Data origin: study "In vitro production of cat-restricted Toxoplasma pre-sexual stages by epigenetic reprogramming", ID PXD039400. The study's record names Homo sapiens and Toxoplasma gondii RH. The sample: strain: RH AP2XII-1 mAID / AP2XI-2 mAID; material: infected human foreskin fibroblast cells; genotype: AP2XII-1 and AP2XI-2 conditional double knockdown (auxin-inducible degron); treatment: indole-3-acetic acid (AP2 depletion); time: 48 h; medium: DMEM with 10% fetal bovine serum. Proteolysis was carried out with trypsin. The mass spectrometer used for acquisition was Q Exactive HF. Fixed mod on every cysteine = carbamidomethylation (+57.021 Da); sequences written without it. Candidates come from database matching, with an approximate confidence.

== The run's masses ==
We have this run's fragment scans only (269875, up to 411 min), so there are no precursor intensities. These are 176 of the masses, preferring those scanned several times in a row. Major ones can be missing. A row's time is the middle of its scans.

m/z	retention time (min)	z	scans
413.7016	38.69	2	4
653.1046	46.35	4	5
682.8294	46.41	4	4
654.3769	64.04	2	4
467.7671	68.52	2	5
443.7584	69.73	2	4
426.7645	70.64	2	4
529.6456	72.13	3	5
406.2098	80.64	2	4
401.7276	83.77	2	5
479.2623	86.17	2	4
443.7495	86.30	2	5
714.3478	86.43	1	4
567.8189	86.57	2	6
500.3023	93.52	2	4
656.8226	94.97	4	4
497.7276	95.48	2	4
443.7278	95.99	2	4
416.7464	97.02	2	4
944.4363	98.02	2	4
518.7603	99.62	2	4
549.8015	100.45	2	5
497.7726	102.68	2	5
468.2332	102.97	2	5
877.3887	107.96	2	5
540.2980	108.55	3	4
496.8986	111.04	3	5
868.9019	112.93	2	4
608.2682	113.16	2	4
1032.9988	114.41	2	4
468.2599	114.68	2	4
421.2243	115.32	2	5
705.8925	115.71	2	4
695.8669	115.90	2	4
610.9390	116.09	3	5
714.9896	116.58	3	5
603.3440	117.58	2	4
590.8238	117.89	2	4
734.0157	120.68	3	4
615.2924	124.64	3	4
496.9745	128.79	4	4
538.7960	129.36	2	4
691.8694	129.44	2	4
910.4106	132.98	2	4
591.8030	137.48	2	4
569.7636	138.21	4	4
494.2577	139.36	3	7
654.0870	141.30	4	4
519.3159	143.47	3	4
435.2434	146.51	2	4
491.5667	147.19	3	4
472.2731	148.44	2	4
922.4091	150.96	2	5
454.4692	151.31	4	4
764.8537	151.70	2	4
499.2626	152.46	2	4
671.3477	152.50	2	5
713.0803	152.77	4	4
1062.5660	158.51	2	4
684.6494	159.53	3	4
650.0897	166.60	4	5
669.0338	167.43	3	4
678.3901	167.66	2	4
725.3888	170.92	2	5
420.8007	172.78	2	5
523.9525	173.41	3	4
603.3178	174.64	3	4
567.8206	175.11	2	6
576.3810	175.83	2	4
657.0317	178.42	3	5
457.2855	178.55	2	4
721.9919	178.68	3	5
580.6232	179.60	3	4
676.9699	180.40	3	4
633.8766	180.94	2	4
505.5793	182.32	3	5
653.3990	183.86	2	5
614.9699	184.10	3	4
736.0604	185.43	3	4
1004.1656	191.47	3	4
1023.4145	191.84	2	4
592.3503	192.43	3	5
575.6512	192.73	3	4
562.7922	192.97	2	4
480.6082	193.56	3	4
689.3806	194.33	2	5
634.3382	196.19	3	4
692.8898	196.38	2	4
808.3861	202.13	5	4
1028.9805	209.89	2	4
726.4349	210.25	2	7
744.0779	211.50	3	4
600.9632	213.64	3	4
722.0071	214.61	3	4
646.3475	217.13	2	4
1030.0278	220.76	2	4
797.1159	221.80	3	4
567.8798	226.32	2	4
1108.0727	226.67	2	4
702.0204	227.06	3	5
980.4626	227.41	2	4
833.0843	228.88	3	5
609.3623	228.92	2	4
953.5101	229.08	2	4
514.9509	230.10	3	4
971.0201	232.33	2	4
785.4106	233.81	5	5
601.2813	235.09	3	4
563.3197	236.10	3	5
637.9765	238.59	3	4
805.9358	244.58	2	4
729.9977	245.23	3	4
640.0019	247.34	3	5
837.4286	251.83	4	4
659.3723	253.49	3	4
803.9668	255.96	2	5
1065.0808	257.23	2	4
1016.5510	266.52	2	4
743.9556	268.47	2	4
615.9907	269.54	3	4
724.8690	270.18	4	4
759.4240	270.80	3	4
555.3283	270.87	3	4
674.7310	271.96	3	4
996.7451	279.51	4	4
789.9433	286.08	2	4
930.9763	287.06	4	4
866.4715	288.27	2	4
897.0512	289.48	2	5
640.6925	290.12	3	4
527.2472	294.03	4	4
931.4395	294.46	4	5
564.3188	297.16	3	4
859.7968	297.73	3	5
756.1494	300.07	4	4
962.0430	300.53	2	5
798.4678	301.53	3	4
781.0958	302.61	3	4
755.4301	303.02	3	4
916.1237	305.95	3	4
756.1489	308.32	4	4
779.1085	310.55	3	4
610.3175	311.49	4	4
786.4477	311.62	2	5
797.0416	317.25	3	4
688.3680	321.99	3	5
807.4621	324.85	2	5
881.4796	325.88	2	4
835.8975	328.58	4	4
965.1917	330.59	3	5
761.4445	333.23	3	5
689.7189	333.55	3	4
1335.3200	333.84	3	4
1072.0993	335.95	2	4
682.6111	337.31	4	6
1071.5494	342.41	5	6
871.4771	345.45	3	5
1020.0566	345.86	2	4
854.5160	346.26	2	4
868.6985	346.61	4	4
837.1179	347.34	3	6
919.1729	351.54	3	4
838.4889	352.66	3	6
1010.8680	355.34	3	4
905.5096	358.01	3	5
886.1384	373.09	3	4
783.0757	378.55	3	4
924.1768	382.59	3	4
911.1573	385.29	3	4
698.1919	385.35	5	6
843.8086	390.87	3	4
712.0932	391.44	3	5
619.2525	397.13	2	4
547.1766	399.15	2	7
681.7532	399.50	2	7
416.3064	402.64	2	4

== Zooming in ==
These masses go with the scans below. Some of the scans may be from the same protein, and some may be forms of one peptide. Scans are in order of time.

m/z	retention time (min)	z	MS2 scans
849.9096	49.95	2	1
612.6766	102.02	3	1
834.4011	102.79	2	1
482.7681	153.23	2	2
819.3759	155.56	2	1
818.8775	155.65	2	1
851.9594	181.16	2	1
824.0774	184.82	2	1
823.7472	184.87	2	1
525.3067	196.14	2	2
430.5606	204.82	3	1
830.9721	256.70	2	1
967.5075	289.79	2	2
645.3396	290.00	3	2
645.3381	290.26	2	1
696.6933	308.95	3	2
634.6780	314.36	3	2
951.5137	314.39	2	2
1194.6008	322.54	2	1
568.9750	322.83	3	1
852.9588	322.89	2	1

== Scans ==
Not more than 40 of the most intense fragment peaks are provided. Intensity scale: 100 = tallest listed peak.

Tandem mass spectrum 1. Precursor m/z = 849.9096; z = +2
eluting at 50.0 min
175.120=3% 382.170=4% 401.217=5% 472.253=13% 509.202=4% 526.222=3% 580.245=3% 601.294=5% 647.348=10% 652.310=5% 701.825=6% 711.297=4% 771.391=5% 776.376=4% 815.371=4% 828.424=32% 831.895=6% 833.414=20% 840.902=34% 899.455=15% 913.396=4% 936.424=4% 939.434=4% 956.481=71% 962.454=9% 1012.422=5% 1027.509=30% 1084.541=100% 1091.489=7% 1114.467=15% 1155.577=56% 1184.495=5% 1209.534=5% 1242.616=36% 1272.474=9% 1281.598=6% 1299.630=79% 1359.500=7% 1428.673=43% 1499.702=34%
Peak assignments: y12 at 1084.541, y15 at 1299.630, y10 at 956.481, y13 at 1155.577, y16 at 1428.673, y14 at 1242.616, prec-18^2 at 840.902, y17 at 1499.702, y8 at 828.424, y11 at 1027.509, y9 at 899.455, y4 at 472.253, y3 at 401.217, y5 at 601.294, b4-18 at 382.170, y1 at 175.120, b6-18 at 526.222
What it could be:
- QAAEGSAGAGAGGLEAPER (99%)
Source protein: Uncharacterized protein (BN1205_023620, A0A0F7V0W3, Toxoplasma gondii)

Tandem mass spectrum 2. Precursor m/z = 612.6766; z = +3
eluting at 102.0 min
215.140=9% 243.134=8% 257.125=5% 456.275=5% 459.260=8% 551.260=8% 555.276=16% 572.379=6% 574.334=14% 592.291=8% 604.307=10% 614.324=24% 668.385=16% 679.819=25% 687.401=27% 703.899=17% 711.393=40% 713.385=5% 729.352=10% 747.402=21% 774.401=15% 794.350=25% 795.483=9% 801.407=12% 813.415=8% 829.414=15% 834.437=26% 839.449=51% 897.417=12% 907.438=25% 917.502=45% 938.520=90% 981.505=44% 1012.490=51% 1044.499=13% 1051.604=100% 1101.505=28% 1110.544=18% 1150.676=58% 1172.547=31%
Peak assignments: y9 at 1051.604, y8 at 938.520, y10 at 1150.676, y7 at 839.449, y6 at 711.393, y13^2 at 703.899, y12^2 at 668.385, y5 at 574.334, int AGQ at 257.125
What it could be:
- SAVTAAGQVIVQHGLQTR (90%)
Source protein: Uncharacterized protein (BN1205_023620, A0A0F7V0W3, Toxoplasma gondii)

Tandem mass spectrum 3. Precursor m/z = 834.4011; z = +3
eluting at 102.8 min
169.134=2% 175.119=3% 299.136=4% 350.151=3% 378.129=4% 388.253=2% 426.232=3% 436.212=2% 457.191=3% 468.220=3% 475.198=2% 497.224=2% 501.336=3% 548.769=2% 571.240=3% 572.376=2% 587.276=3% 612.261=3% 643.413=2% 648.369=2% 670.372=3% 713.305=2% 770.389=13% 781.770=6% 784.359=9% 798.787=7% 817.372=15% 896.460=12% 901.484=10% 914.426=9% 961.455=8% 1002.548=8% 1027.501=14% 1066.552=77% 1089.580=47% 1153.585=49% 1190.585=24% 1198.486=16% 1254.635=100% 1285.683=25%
Peak assignments: y10 at 1089.580, y12 at 1285.683, b13-18 at 1198.486, y8 at 901.484, b9 at 784.359, y9 at 1002.548, y4 at 501.336, b7 at 612.261, y6 at 643.413, y3 at 388.253, b8 at 713.305, y5 at 572.376
What it could be:
- GPSPASDTASESEPVSTEEAALLQK (90%)
Source protein: Serine/threonine-protein kinase ROP17 (rop17, Q2PAY3, Toxoplasma gondii)

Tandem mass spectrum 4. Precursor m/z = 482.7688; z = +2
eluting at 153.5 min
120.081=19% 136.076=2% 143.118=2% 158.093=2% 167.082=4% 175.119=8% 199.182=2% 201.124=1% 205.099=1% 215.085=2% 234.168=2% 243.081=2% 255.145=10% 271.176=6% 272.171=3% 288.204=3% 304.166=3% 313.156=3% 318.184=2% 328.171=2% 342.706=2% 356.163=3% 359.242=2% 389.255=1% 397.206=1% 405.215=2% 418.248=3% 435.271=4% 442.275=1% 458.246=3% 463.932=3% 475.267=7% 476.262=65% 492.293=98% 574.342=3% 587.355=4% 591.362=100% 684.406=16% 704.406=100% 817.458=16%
Peak assignments: y5 at 591.362, y4 at 492.293, imm(F) at 120.081, y1 at 175.119, y4-17 at 475.267, y2-17 at 271.176, y3 at 435.271, b3-18 at 356.163, int VGF at 304.166, y7^2 at 418.248, y2 at 288.204, y1-17 at 158.093, b2-18 at 243.081, int GFL at 318.184, int GF at 205.099
What it could be:
- EMIVGFLR (99%)
Source protein: Serine/threonine-protein kinase ROP17 (rop17, Q2PAY3, Toxoplasma gondii)

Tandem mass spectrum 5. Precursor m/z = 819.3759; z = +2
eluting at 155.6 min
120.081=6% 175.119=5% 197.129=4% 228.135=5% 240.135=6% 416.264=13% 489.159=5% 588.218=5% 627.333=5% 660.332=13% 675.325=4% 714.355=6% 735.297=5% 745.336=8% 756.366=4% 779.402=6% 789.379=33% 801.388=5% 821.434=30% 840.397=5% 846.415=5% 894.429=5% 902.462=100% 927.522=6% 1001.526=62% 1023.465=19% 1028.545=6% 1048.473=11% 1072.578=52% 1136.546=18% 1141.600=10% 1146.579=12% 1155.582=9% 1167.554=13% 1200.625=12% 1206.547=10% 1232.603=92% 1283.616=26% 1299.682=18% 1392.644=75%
Peak assignments: y8 at 902.462, y11 at 1232.603, y12 at 1392.644, y9 at 1001.526, y10 at 1072.578, y7 at 789.379, y6 at 660.332, y4 at 416.264, y13^2 at 745.336, imm(F) at 120.081, y1 at 175.119, int PCCA at 489.159, b6 at 735.297
What it could be:
- FPCCAVLEEDLAGR as its M+1 isotope (99%)
Source protein: Uncharacterized protein (BN1205_023620, A0A0F7V0W3, Toxoplasma gondii)

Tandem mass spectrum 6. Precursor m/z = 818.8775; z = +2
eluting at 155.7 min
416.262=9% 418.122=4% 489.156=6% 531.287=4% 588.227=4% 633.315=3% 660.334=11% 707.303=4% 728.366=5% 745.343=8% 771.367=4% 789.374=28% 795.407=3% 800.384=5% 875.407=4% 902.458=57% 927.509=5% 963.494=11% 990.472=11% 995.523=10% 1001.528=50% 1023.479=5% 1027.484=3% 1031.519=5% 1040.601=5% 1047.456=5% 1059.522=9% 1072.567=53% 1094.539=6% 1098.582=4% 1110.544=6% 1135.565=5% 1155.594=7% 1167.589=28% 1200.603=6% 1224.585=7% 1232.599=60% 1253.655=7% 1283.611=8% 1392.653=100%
Peak assignments: y11 at 1232.599, y8 at 902.458, y10 at 1072.567, y9 at 1001.528, y7 at 789.374, y6 at 660.334, y4 at 416.262, y13^2 at 745.343, int PCCA at 489.156, int PCCAV at 588.227, y7-18 at 771.367, int PCC at 418.122, y5 at 531.287
What it could be:
- FPCCAVLEEDLAGR (99%)
Source protein: Uncharacterized protein (BN1205_023620, A0A0F7V0W3, Toxoplasma gondii)

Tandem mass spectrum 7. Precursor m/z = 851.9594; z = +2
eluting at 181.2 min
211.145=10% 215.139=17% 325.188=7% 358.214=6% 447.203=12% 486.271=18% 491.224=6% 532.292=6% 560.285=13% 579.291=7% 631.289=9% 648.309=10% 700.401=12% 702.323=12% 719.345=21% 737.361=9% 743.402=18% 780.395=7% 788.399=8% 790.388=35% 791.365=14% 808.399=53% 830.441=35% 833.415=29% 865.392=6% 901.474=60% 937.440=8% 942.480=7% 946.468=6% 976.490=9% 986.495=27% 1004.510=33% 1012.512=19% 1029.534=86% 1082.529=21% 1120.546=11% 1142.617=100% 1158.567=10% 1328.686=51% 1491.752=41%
Peak assignments: y11 at 1142.617, y10 at 1029.534, y9 at 901.474, y12 at 1328.686, y13 at 1491.752, y8 at 830.441, y10-17 at 1012.512, y7 at 743.402, b4 at 560.285, int PYW at 447.203, b2 at 211.145, b8-17 at 942.480, a4 at 532.292
What it could be:
- LPYWLQASPEATGLR as its M+1 isotope (99%)
Source protein: VTC domain-containing protein (TGVEG_299080, A0A125YXB4, Toxoplasma gondii)

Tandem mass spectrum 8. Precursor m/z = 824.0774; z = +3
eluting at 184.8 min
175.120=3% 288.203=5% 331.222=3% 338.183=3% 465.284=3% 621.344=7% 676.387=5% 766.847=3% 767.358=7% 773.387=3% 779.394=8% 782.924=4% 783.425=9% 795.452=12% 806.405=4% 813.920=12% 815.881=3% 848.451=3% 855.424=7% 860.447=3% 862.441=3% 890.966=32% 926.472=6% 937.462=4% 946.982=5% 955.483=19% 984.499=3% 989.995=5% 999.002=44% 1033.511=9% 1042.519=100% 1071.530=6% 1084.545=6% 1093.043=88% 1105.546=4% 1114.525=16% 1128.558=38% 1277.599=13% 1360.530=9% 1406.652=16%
Peak assignments: y20^2 at 1042.519, y21^2 at 1093.043, y19^2 at 999.002, y22^2 at 1128.558, y17^2 at 890.966, y18^2 at 955.483, y20-18^2 at 1033.511, y15^2+i at 783.425, y18-17^2 at 946.982, y19-18^2 at 989.995, y15^2 at 782.924, y2 at 331.222, y1 at 175.120
What it could be:
- GGPATSSESESFLASGGVSSLLDRR as its M+3 isotope (90%)
Source protein: Uncharacterized protein (BN1205_023620, A0A0F7V0W3, Toxoplasma gondii)

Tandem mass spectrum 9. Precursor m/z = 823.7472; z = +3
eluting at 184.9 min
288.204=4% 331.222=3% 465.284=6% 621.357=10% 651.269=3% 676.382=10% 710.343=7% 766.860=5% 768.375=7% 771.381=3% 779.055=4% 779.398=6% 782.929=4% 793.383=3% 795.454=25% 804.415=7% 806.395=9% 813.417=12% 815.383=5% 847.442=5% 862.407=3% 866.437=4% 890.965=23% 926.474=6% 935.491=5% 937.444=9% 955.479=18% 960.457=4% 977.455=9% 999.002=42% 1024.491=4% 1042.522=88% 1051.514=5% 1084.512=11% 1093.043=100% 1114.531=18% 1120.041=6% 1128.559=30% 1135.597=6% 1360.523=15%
Peak assignments: y21^2 at 1093.043, y20^2 at 1042.522, y19^2 at 999.002, y22^2 at 1128.559, y17^2 at 890.965, y18^2 at 955.479, y22-17^2 at 1120.041, y16^2 at 847.442, y15^2 at 782.929, y2 at 331.222
What it could be:
- GGPATSSESESFLASGGVSSLLDRR as its M+2 isotope (90%)
Source protein: Uncharacterized protein (BN1205_023620, A0A0F7V0W3, Toxoplasma gondii)

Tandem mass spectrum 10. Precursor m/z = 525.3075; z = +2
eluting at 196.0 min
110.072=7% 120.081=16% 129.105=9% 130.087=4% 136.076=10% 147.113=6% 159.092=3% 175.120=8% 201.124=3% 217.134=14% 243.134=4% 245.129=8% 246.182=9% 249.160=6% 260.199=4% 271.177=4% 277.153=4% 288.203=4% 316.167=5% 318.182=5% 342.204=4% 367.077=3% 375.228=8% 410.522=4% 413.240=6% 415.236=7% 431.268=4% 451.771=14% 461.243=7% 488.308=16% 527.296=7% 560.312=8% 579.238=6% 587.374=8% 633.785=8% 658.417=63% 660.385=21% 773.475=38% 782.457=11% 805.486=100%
Peak assignments: y7 at 805.486, y6 at 658.417, y4 at 488.308, imm(F) at 120.081, y8^2 at 451.771, a2 at 217.134, y2 at 246.182, b2 at 245.129, y5 at 587.374, y3 at 375.228, int PFAV at 415.236, y1 at 147.113, int AVLE at 413.240, int PFA at 316.167, int FAV at 318.182, y1-17 at 130.087, int VLE at 342.204, int FAVL at 431.268, int LE at 243.134
What it could be:
- FPFAVLEVK (99%)
Source protein: VTC domain-containing protein (TGVEG_299080, A0A125YXB4, Toxoplasma gondii)

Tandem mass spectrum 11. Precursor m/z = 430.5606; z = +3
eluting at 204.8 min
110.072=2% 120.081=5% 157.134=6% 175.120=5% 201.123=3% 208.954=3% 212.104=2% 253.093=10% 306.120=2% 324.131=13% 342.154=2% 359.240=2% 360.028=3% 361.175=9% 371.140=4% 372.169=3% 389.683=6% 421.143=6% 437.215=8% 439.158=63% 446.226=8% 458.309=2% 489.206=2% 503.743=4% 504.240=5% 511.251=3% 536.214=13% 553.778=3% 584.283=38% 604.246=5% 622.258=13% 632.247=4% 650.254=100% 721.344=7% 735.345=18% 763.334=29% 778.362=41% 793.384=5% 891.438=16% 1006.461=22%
Peak assignments: y6 at 778.362, y4 at 584.283, y8 at 1006.461, y7 at 891.438, y5^2 at 361.175, y7^2 at 446.226, y3 at 437.215, y5 at 721.344, y6^2 at 389.683, a2 at 157.134, y1 at 175.120, imm(F) at 120.081, y8^2+i at 504.240, y8^2 at 503.743, imm(H) at 110.072, int GHF at 342.154
What it could be:
- ALVDLGHFFDR (99%)
Source protein: VTC domain-containing protein (TGVEG_299080, A0A125YXB4, Toxoplasma gondii)

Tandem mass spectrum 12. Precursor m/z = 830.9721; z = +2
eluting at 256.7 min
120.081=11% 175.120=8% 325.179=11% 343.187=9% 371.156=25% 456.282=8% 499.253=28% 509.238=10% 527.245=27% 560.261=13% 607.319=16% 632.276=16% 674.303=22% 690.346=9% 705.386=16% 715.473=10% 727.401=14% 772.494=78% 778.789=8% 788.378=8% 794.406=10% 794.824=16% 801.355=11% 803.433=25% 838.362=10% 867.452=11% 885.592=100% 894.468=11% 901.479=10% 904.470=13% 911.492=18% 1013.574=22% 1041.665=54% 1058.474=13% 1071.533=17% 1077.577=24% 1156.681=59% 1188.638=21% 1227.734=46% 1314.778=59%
Peak assignments: y9 at 885.592, y8 at 772.494, y14 at 1314.778, y12 at 1156.681, y11 at 1041.665, y13 at 1227.734, int PSADGV at 527.245, int PSAD at 371.156, imm(F) at 120.081, y7 at 715.473
What it could be:
- FTPSADGVIGTLALVAK as its M+1 isotope (90%)
Source protein: Uncharacterized protein (BN1205_006240, A0A125YQW2, Toxoplasma gondii)

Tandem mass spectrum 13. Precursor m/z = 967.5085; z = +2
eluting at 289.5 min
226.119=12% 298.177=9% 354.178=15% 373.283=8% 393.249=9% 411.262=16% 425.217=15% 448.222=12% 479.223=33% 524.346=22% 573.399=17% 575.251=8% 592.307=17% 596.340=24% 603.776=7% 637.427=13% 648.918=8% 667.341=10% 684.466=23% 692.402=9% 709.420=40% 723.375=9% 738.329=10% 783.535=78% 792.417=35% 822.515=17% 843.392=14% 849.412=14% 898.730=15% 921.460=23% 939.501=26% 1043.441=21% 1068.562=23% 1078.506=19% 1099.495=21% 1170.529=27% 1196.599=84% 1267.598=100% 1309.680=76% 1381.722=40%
Peak assignments: y9 at 1196.599, y10 at 1309.680, y6 at 792.417, y3 at 479.223, y7 at 939.501, y4 at 592.307, int PQQ at 354.178, int PQQA at 425.217, int PQQALE at 667.341, b3 at 298.177
What it could be:
- LSPQQALEQFSLLNW(+31.99)K (40%)
Source protein: Serine/threonine-protein kinase ROP17 (rop17, Q2PAY3, Toxoplasma gondii), if the peptide is right

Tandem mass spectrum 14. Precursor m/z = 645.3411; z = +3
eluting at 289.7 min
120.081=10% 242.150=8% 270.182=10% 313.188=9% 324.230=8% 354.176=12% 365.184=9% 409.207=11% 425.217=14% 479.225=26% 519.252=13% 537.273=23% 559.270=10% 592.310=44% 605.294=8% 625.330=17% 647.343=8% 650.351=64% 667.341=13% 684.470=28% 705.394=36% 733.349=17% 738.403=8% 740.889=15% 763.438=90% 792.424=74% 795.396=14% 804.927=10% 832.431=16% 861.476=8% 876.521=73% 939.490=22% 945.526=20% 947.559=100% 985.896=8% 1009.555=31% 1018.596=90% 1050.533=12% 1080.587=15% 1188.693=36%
Peak assignments: y6 at 792.424, y4 at 592.310, y5 at 705.394, y3 at 479.225, b5-17 at 537.273, y7 at 939.490, b6 at 625.330, int PQQA at 425.217, int PQQALE at 667.341, int PQQ at 354.176, y8-17 at 1050.533, b4-17 at 409.207, a3 at 270.182, imm(F) at 120.081, int QAL at 313.188, y2 at 365.184
What it could be:
- LSPQQALEQFSLLNW(+31.99)K (90%)
Source protein: Serine/threonine-protein kinase ROP17 (rop17, Q2PAY3, Toxoplasma gondii)

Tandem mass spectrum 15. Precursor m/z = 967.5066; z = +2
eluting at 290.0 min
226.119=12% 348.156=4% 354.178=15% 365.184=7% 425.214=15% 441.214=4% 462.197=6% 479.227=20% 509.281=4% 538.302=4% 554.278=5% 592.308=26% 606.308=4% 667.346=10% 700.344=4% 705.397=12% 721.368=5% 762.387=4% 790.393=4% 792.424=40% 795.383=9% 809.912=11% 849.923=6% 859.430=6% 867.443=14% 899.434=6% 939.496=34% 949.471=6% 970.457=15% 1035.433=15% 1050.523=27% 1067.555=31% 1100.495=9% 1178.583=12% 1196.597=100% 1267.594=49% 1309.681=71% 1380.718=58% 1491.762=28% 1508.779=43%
The same neutral mass as scan 14, at another charge and at about the same time. Shared peaks include that scan's y2, y3, y4, y5, y6 and y7.
Peak assignments: y9 at 1196.597, y10 at 1309.681, y11 at 1380.718, y12 at 1508.779, y6 at 792.424, y7 at 939.496, y8 at 1067.555, y12-17 at 1491.762, y8-17 at 1050.523, y4 at 592.308, y3 at 479.227, int PQQ at 354.178, int PQQA at 425.214, y9-18 at 1178.583, y5 at 705.397, int PQ at 226.119, y13-18^2 at 809.912, int PQQALE at 667.346, y2 at 365.184, y3-17 at 462.197, int PQQAL at 538.302, y2-17 at 348.156
What it could be:
- LSPQQALEQFSLLNW(+31.99)K (90%)
Source protein: Serine/threonine-protein kinase ROP17 (rop17, Q2PAY3, Toxoplasma gondii)

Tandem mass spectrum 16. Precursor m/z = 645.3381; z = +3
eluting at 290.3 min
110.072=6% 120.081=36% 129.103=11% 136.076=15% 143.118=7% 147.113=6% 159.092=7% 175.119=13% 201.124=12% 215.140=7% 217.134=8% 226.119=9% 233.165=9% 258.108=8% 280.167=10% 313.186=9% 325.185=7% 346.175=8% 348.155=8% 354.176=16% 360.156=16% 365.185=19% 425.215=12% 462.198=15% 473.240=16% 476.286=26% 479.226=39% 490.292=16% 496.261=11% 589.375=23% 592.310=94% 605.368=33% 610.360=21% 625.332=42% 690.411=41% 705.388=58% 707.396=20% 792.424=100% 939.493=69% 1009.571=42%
The same neutral mass as scan 15, at another charge and at about the same time. Shared peaks include scan 15's y2, y3, y4, y5, y6 and y7.
Peak assignments: y6 at 792.424, y4 at 592.310, y7 at 939.493, y5 at 705.388, b6 at 625.332, y3 at 479.226, imm(F) at 120.081, y2 at 365.185, int PQQ at 354.176, y3-17 at 462.198, b2 at 201.124, int PQQA at 425.215, y1-18 at 129.103, b3-18 at 280.167, int PQ at 226.119, int QAL at 313.186, int EQ at 258.108, y2-17 at 348.155, imm(W) at 159.092, y1 at 147.113
What it could be:
- LSPQQALEQFSLLNW(+31.99)K (90%)
Source protein: Serine/threonine-protein kinase ROP17 (rop17, Q2PAY3, Toxoplasma gondii)

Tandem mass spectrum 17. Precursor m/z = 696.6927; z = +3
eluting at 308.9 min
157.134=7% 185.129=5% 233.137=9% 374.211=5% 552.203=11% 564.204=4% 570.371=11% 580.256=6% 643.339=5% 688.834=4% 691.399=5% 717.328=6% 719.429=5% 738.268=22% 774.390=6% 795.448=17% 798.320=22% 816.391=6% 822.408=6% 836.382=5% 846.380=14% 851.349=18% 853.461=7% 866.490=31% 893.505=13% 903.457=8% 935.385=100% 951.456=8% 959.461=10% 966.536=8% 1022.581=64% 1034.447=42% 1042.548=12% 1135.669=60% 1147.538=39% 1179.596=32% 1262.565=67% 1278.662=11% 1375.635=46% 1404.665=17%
Peak assignments: y8 at 935.385, y11 at 1262.565, b12-18 at 1135.669, y12 at 1375.635, y9 at 1034.447, y10 at 1147.538, y7 at 798.320, a2 at 157.134, y5 at 580.256, b2 at 185.129
What it could be:
- AIVGASTLLDLVHSMSCTGR (90%)
Source protein: Uncharacterized protein (BN1205_023620, A0A0F7V0W3, Toxoplasma gondii)

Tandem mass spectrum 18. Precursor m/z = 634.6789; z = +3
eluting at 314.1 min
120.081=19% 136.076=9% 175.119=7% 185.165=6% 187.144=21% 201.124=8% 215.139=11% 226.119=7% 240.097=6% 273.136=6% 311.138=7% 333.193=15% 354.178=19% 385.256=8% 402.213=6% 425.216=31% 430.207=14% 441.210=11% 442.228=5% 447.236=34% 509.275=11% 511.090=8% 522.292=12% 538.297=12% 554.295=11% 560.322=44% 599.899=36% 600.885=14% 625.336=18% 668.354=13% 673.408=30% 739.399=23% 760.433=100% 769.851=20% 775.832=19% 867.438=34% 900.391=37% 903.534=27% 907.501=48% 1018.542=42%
Compared with scan 16, the neutral mass is about 31.98 Da lighter. The peaks in common include scan 16's b2 and b6. Shifted by that mass: scan 16's y4 to 560.322, y5 to 673.408, y6 to 760.433, y7 to 907.501.
Peak assignments: y6 at 760.433, y7 at 907.501, y4 at 560.322, y8-17 at 1018.542, y3 at 447.236, int PQQA at 425.216, y5 at 673.408, int PQQ at 354.178, imm(F) at 120.081, b6 at 625.336, y2 at 333.193, y3-17 at 430.207, int PQQAL at 538.297, int SPQQ at 441.210, b5 at 554.295, y8-18^2 at 509.275, b2 at 201.124, int PQ at 226.119, int QALE at 442.228
What it could be:
- LSPQQALEQFSLLNWK (99%)
Source protein: Serine/threonine-protein kinase ROP17 (rop17, Q2PAY3, Toxoplasma gondii)

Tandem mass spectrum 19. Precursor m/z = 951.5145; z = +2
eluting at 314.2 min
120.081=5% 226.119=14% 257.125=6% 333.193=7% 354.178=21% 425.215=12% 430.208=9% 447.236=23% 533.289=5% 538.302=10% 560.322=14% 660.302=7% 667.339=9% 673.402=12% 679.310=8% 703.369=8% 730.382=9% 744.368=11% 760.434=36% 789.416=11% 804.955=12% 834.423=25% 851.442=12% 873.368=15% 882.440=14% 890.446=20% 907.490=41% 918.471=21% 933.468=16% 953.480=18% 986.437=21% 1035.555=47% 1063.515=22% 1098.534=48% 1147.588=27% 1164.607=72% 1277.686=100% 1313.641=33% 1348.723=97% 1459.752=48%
The same neutral mass as scan 18, in a different charge state and at about the same time. Recurring here: that scan's y2, y3, y4, y5, y6 and y7.
Peak assignments: y10 at 1277.686, y11 at 1348.723, y9 at 1164.607, y12-17 at 1459.752, y8 at 1035.555, y7 at 907.490, y6 at 760.434, y9-17 at 1147.588, y3 at 447.236, int PQQ at 354.178, y4 at 560.322, int PQ at 226.119, int PQQA at 425.215, y5 at 673.402, y14^2 at 851.442, y12-17^2 at 730.382, int PQQALE at 667.339, y3-17 at 430.208, y2 at 333.193, int QQ at 257.125, imm(F) at 120.081
What it could be:
- LSPQQALEQFSLLNWK (99%)
Source protein: Serine/threonine-protein kinase ROP17 (rop17, Q2PAY3, Toxoplasma gondii)

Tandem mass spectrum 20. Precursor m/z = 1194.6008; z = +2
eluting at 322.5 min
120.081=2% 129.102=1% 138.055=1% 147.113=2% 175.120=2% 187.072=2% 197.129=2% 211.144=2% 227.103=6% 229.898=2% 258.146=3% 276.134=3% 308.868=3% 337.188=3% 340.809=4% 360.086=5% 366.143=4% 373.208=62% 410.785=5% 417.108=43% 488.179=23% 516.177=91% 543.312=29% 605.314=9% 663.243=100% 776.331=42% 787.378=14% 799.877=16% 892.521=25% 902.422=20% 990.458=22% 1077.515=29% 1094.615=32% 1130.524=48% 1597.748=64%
Peak assignments: y3 at 373.208, b9 at 1077.515, y5 at 543.312, y1 at 147.113, y1-18 at 129.102
What it could be:
- RGDTCPRPHPSGLREEGLEPK (55%)
Source protein: Meiosis-specific coiled-coil domain-containing protein MEIOC (MEIOC, A2RUB1, Homo sapiens), if the peptide is right

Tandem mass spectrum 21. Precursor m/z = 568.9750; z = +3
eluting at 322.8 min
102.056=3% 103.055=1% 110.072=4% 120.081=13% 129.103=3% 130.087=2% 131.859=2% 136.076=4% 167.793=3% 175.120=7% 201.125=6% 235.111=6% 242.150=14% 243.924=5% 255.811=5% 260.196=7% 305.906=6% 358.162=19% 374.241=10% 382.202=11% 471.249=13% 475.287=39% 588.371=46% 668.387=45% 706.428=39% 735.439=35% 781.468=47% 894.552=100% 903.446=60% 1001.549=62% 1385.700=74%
Peak assignments: y5 at 588.371, y4 at 475.287, y6 at 735.439, int LED at 358.162, b4 at 471.249, imm(F) at 120.081, y3 at 374.241, y2 at 260.196, a2 at 201.125, y1-18 at 129.103, a1 at 102.056, y1-17 at 130.087
What it could be:
- EVLEDLEAAFLTNIK (90%)
Source protein: Uncharacterized protein (BN1205_006240, A0A125YQW2, Toxoplasma gondii)

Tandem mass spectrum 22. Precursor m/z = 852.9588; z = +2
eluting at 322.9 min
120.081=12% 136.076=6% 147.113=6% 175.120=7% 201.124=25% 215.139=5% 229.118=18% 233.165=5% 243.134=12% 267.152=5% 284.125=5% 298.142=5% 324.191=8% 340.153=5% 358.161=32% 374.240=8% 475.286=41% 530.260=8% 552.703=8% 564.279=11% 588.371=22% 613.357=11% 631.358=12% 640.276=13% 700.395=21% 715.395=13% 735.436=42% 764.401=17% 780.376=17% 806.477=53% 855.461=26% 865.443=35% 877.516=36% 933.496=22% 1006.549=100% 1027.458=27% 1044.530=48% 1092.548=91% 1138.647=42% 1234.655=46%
The same neutral mass as scan 21, in a different charge state and at about the same time. Shared peaks include scan 21's y3, y4, y5 and y6.
Peak assignments: y9 at 1006.549, y7 at 806.477, y11 at 1234.655, y6 at 735.436, y4 at 475.286, y8 at 877.516, int LED at 358.161, a2 at 201.124, y5 at 588.371, b2 at 229.118, imm(F) at 120.081, int LE at 243.134, y3 at 374.240, b3-18 at 324.191, y1 at 147.113, int LED-18 at 340.153, int LT at 215.139
What it could be:
- EVLEDLEAAFLTNIK (98%)
Source protein: Uncharacterized protein (BN1205_006240, A0A125YQW2, Toxoplasma gondii)

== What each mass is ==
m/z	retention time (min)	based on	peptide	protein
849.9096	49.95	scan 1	QAAEGSAGAGAGGLEAPER	Uncharacterized protein (A0A0F7V0W3)
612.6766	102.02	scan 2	SAVTAAGQVIVQHGLQTR	Uncharacterized protein (A0A0F7V0W3)
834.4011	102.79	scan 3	GPSPASDTASESEPVSTEEAALLQK	rop17
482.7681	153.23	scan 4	EMIVGFLR	rop17
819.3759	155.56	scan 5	FPCCAVLEEDLAGR as its M+1 isotope	Uncharacterized protein (A0A0F7V0W3)
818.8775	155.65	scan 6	FPCCAVLEEDLAGR	Uncharacterized protein (A0A0F7V0W3)
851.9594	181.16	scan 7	LPYWLQASPEATGLR as its M+1 isotope	VTC domain-containing protein (A0A125YXB4)
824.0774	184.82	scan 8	GGPATSSESESFLASGGVSSLLDRR as its M+3 isotope	Uncharacterized protein (A0A0F7V0W3)
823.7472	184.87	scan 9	GGPATSSESESFLASGGVSSLLDRR as its M+2 isotope	Uncharacterized protein (A0A0F7V0W3)
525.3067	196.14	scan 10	FPFAVLEVK	VTC domain-containing protein (A0A125YXB4)
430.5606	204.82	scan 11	ALVDLGHFFDR	VTC domain-containing protein (A0A125YXB4)
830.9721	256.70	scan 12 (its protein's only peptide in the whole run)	FTPSADGVIGTLALVAK as its M+1 isotope	Uncharacterized protein (A0A125YQW2) (rests on one peptide)
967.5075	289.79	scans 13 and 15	LSPQQALEQFSLLNW(+31.99)K	rop17
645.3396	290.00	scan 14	LSPQQALEQFSLLNW(+31.99)K	rop17
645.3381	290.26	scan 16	LSPQQALEQFSLLNW(+31.99)K	rop17
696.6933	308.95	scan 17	AIVGASTLLDLVHSMSCTGR	Uncharacterized protein (A0A0F7V0W3)
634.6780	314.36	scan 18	LSPQQALEQFSLLNWK	rop17
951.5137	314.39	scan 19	LSPQQALEQFSLLNWK	rop17
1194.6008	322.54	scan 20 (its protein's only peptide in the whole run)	RGDTCPRPHPSGLREEGLEPK (uncertain)	MEIOC, if the peptide is right (rests on one peptide)
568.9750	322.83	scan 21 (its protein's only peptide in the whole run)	EVLEDLEAAFLTNIK	Uncharacterized protein (A0A125YQW2) (rests on one peptide)
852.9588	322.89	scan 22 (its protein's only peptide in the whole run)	EVLEDLEAAFLTNIK	Uncharacterized protein (A0A125YQW2) (rests on one peptide)

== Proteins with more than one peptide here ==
- Scans 1, 2, 5, 6, 8, 9 and 17: 5 peptides of Uncharacterized protein (BN1205_023620, A0A0F7V0W3, Toxoplasma gondii). These scans cover residues 120-137, 324-337, 375-399, 455-474 and 642-660 of its 976 residues.
- Scans 3, 4, 14, 15, 16, 18 and 19: 3 peptides of Serine/threonine-protein kinase ROP17 (rop17, Q2PAY3, Toxoplasma gondii). These scans cover residues 553-560 and 567-607 of its 608 residues. Scan 13 may belong here too.
- Scans 7, 10 and 11: 3 peptides of VTC domain-containing protein (TGVEG_299080, A0A125YXB4, Toxoplasma gondii). These scans cover residues 261-271, 786-794 and 837-851 of its 1231 residues.
- Scans 12, 21 and 22: 2 peptides of Uncharacterized protein (BN1205_006240, A0A125YQW2, Toxoplasma gondii). These scans cover residues 40-56 and 95-109 of its 185 residues.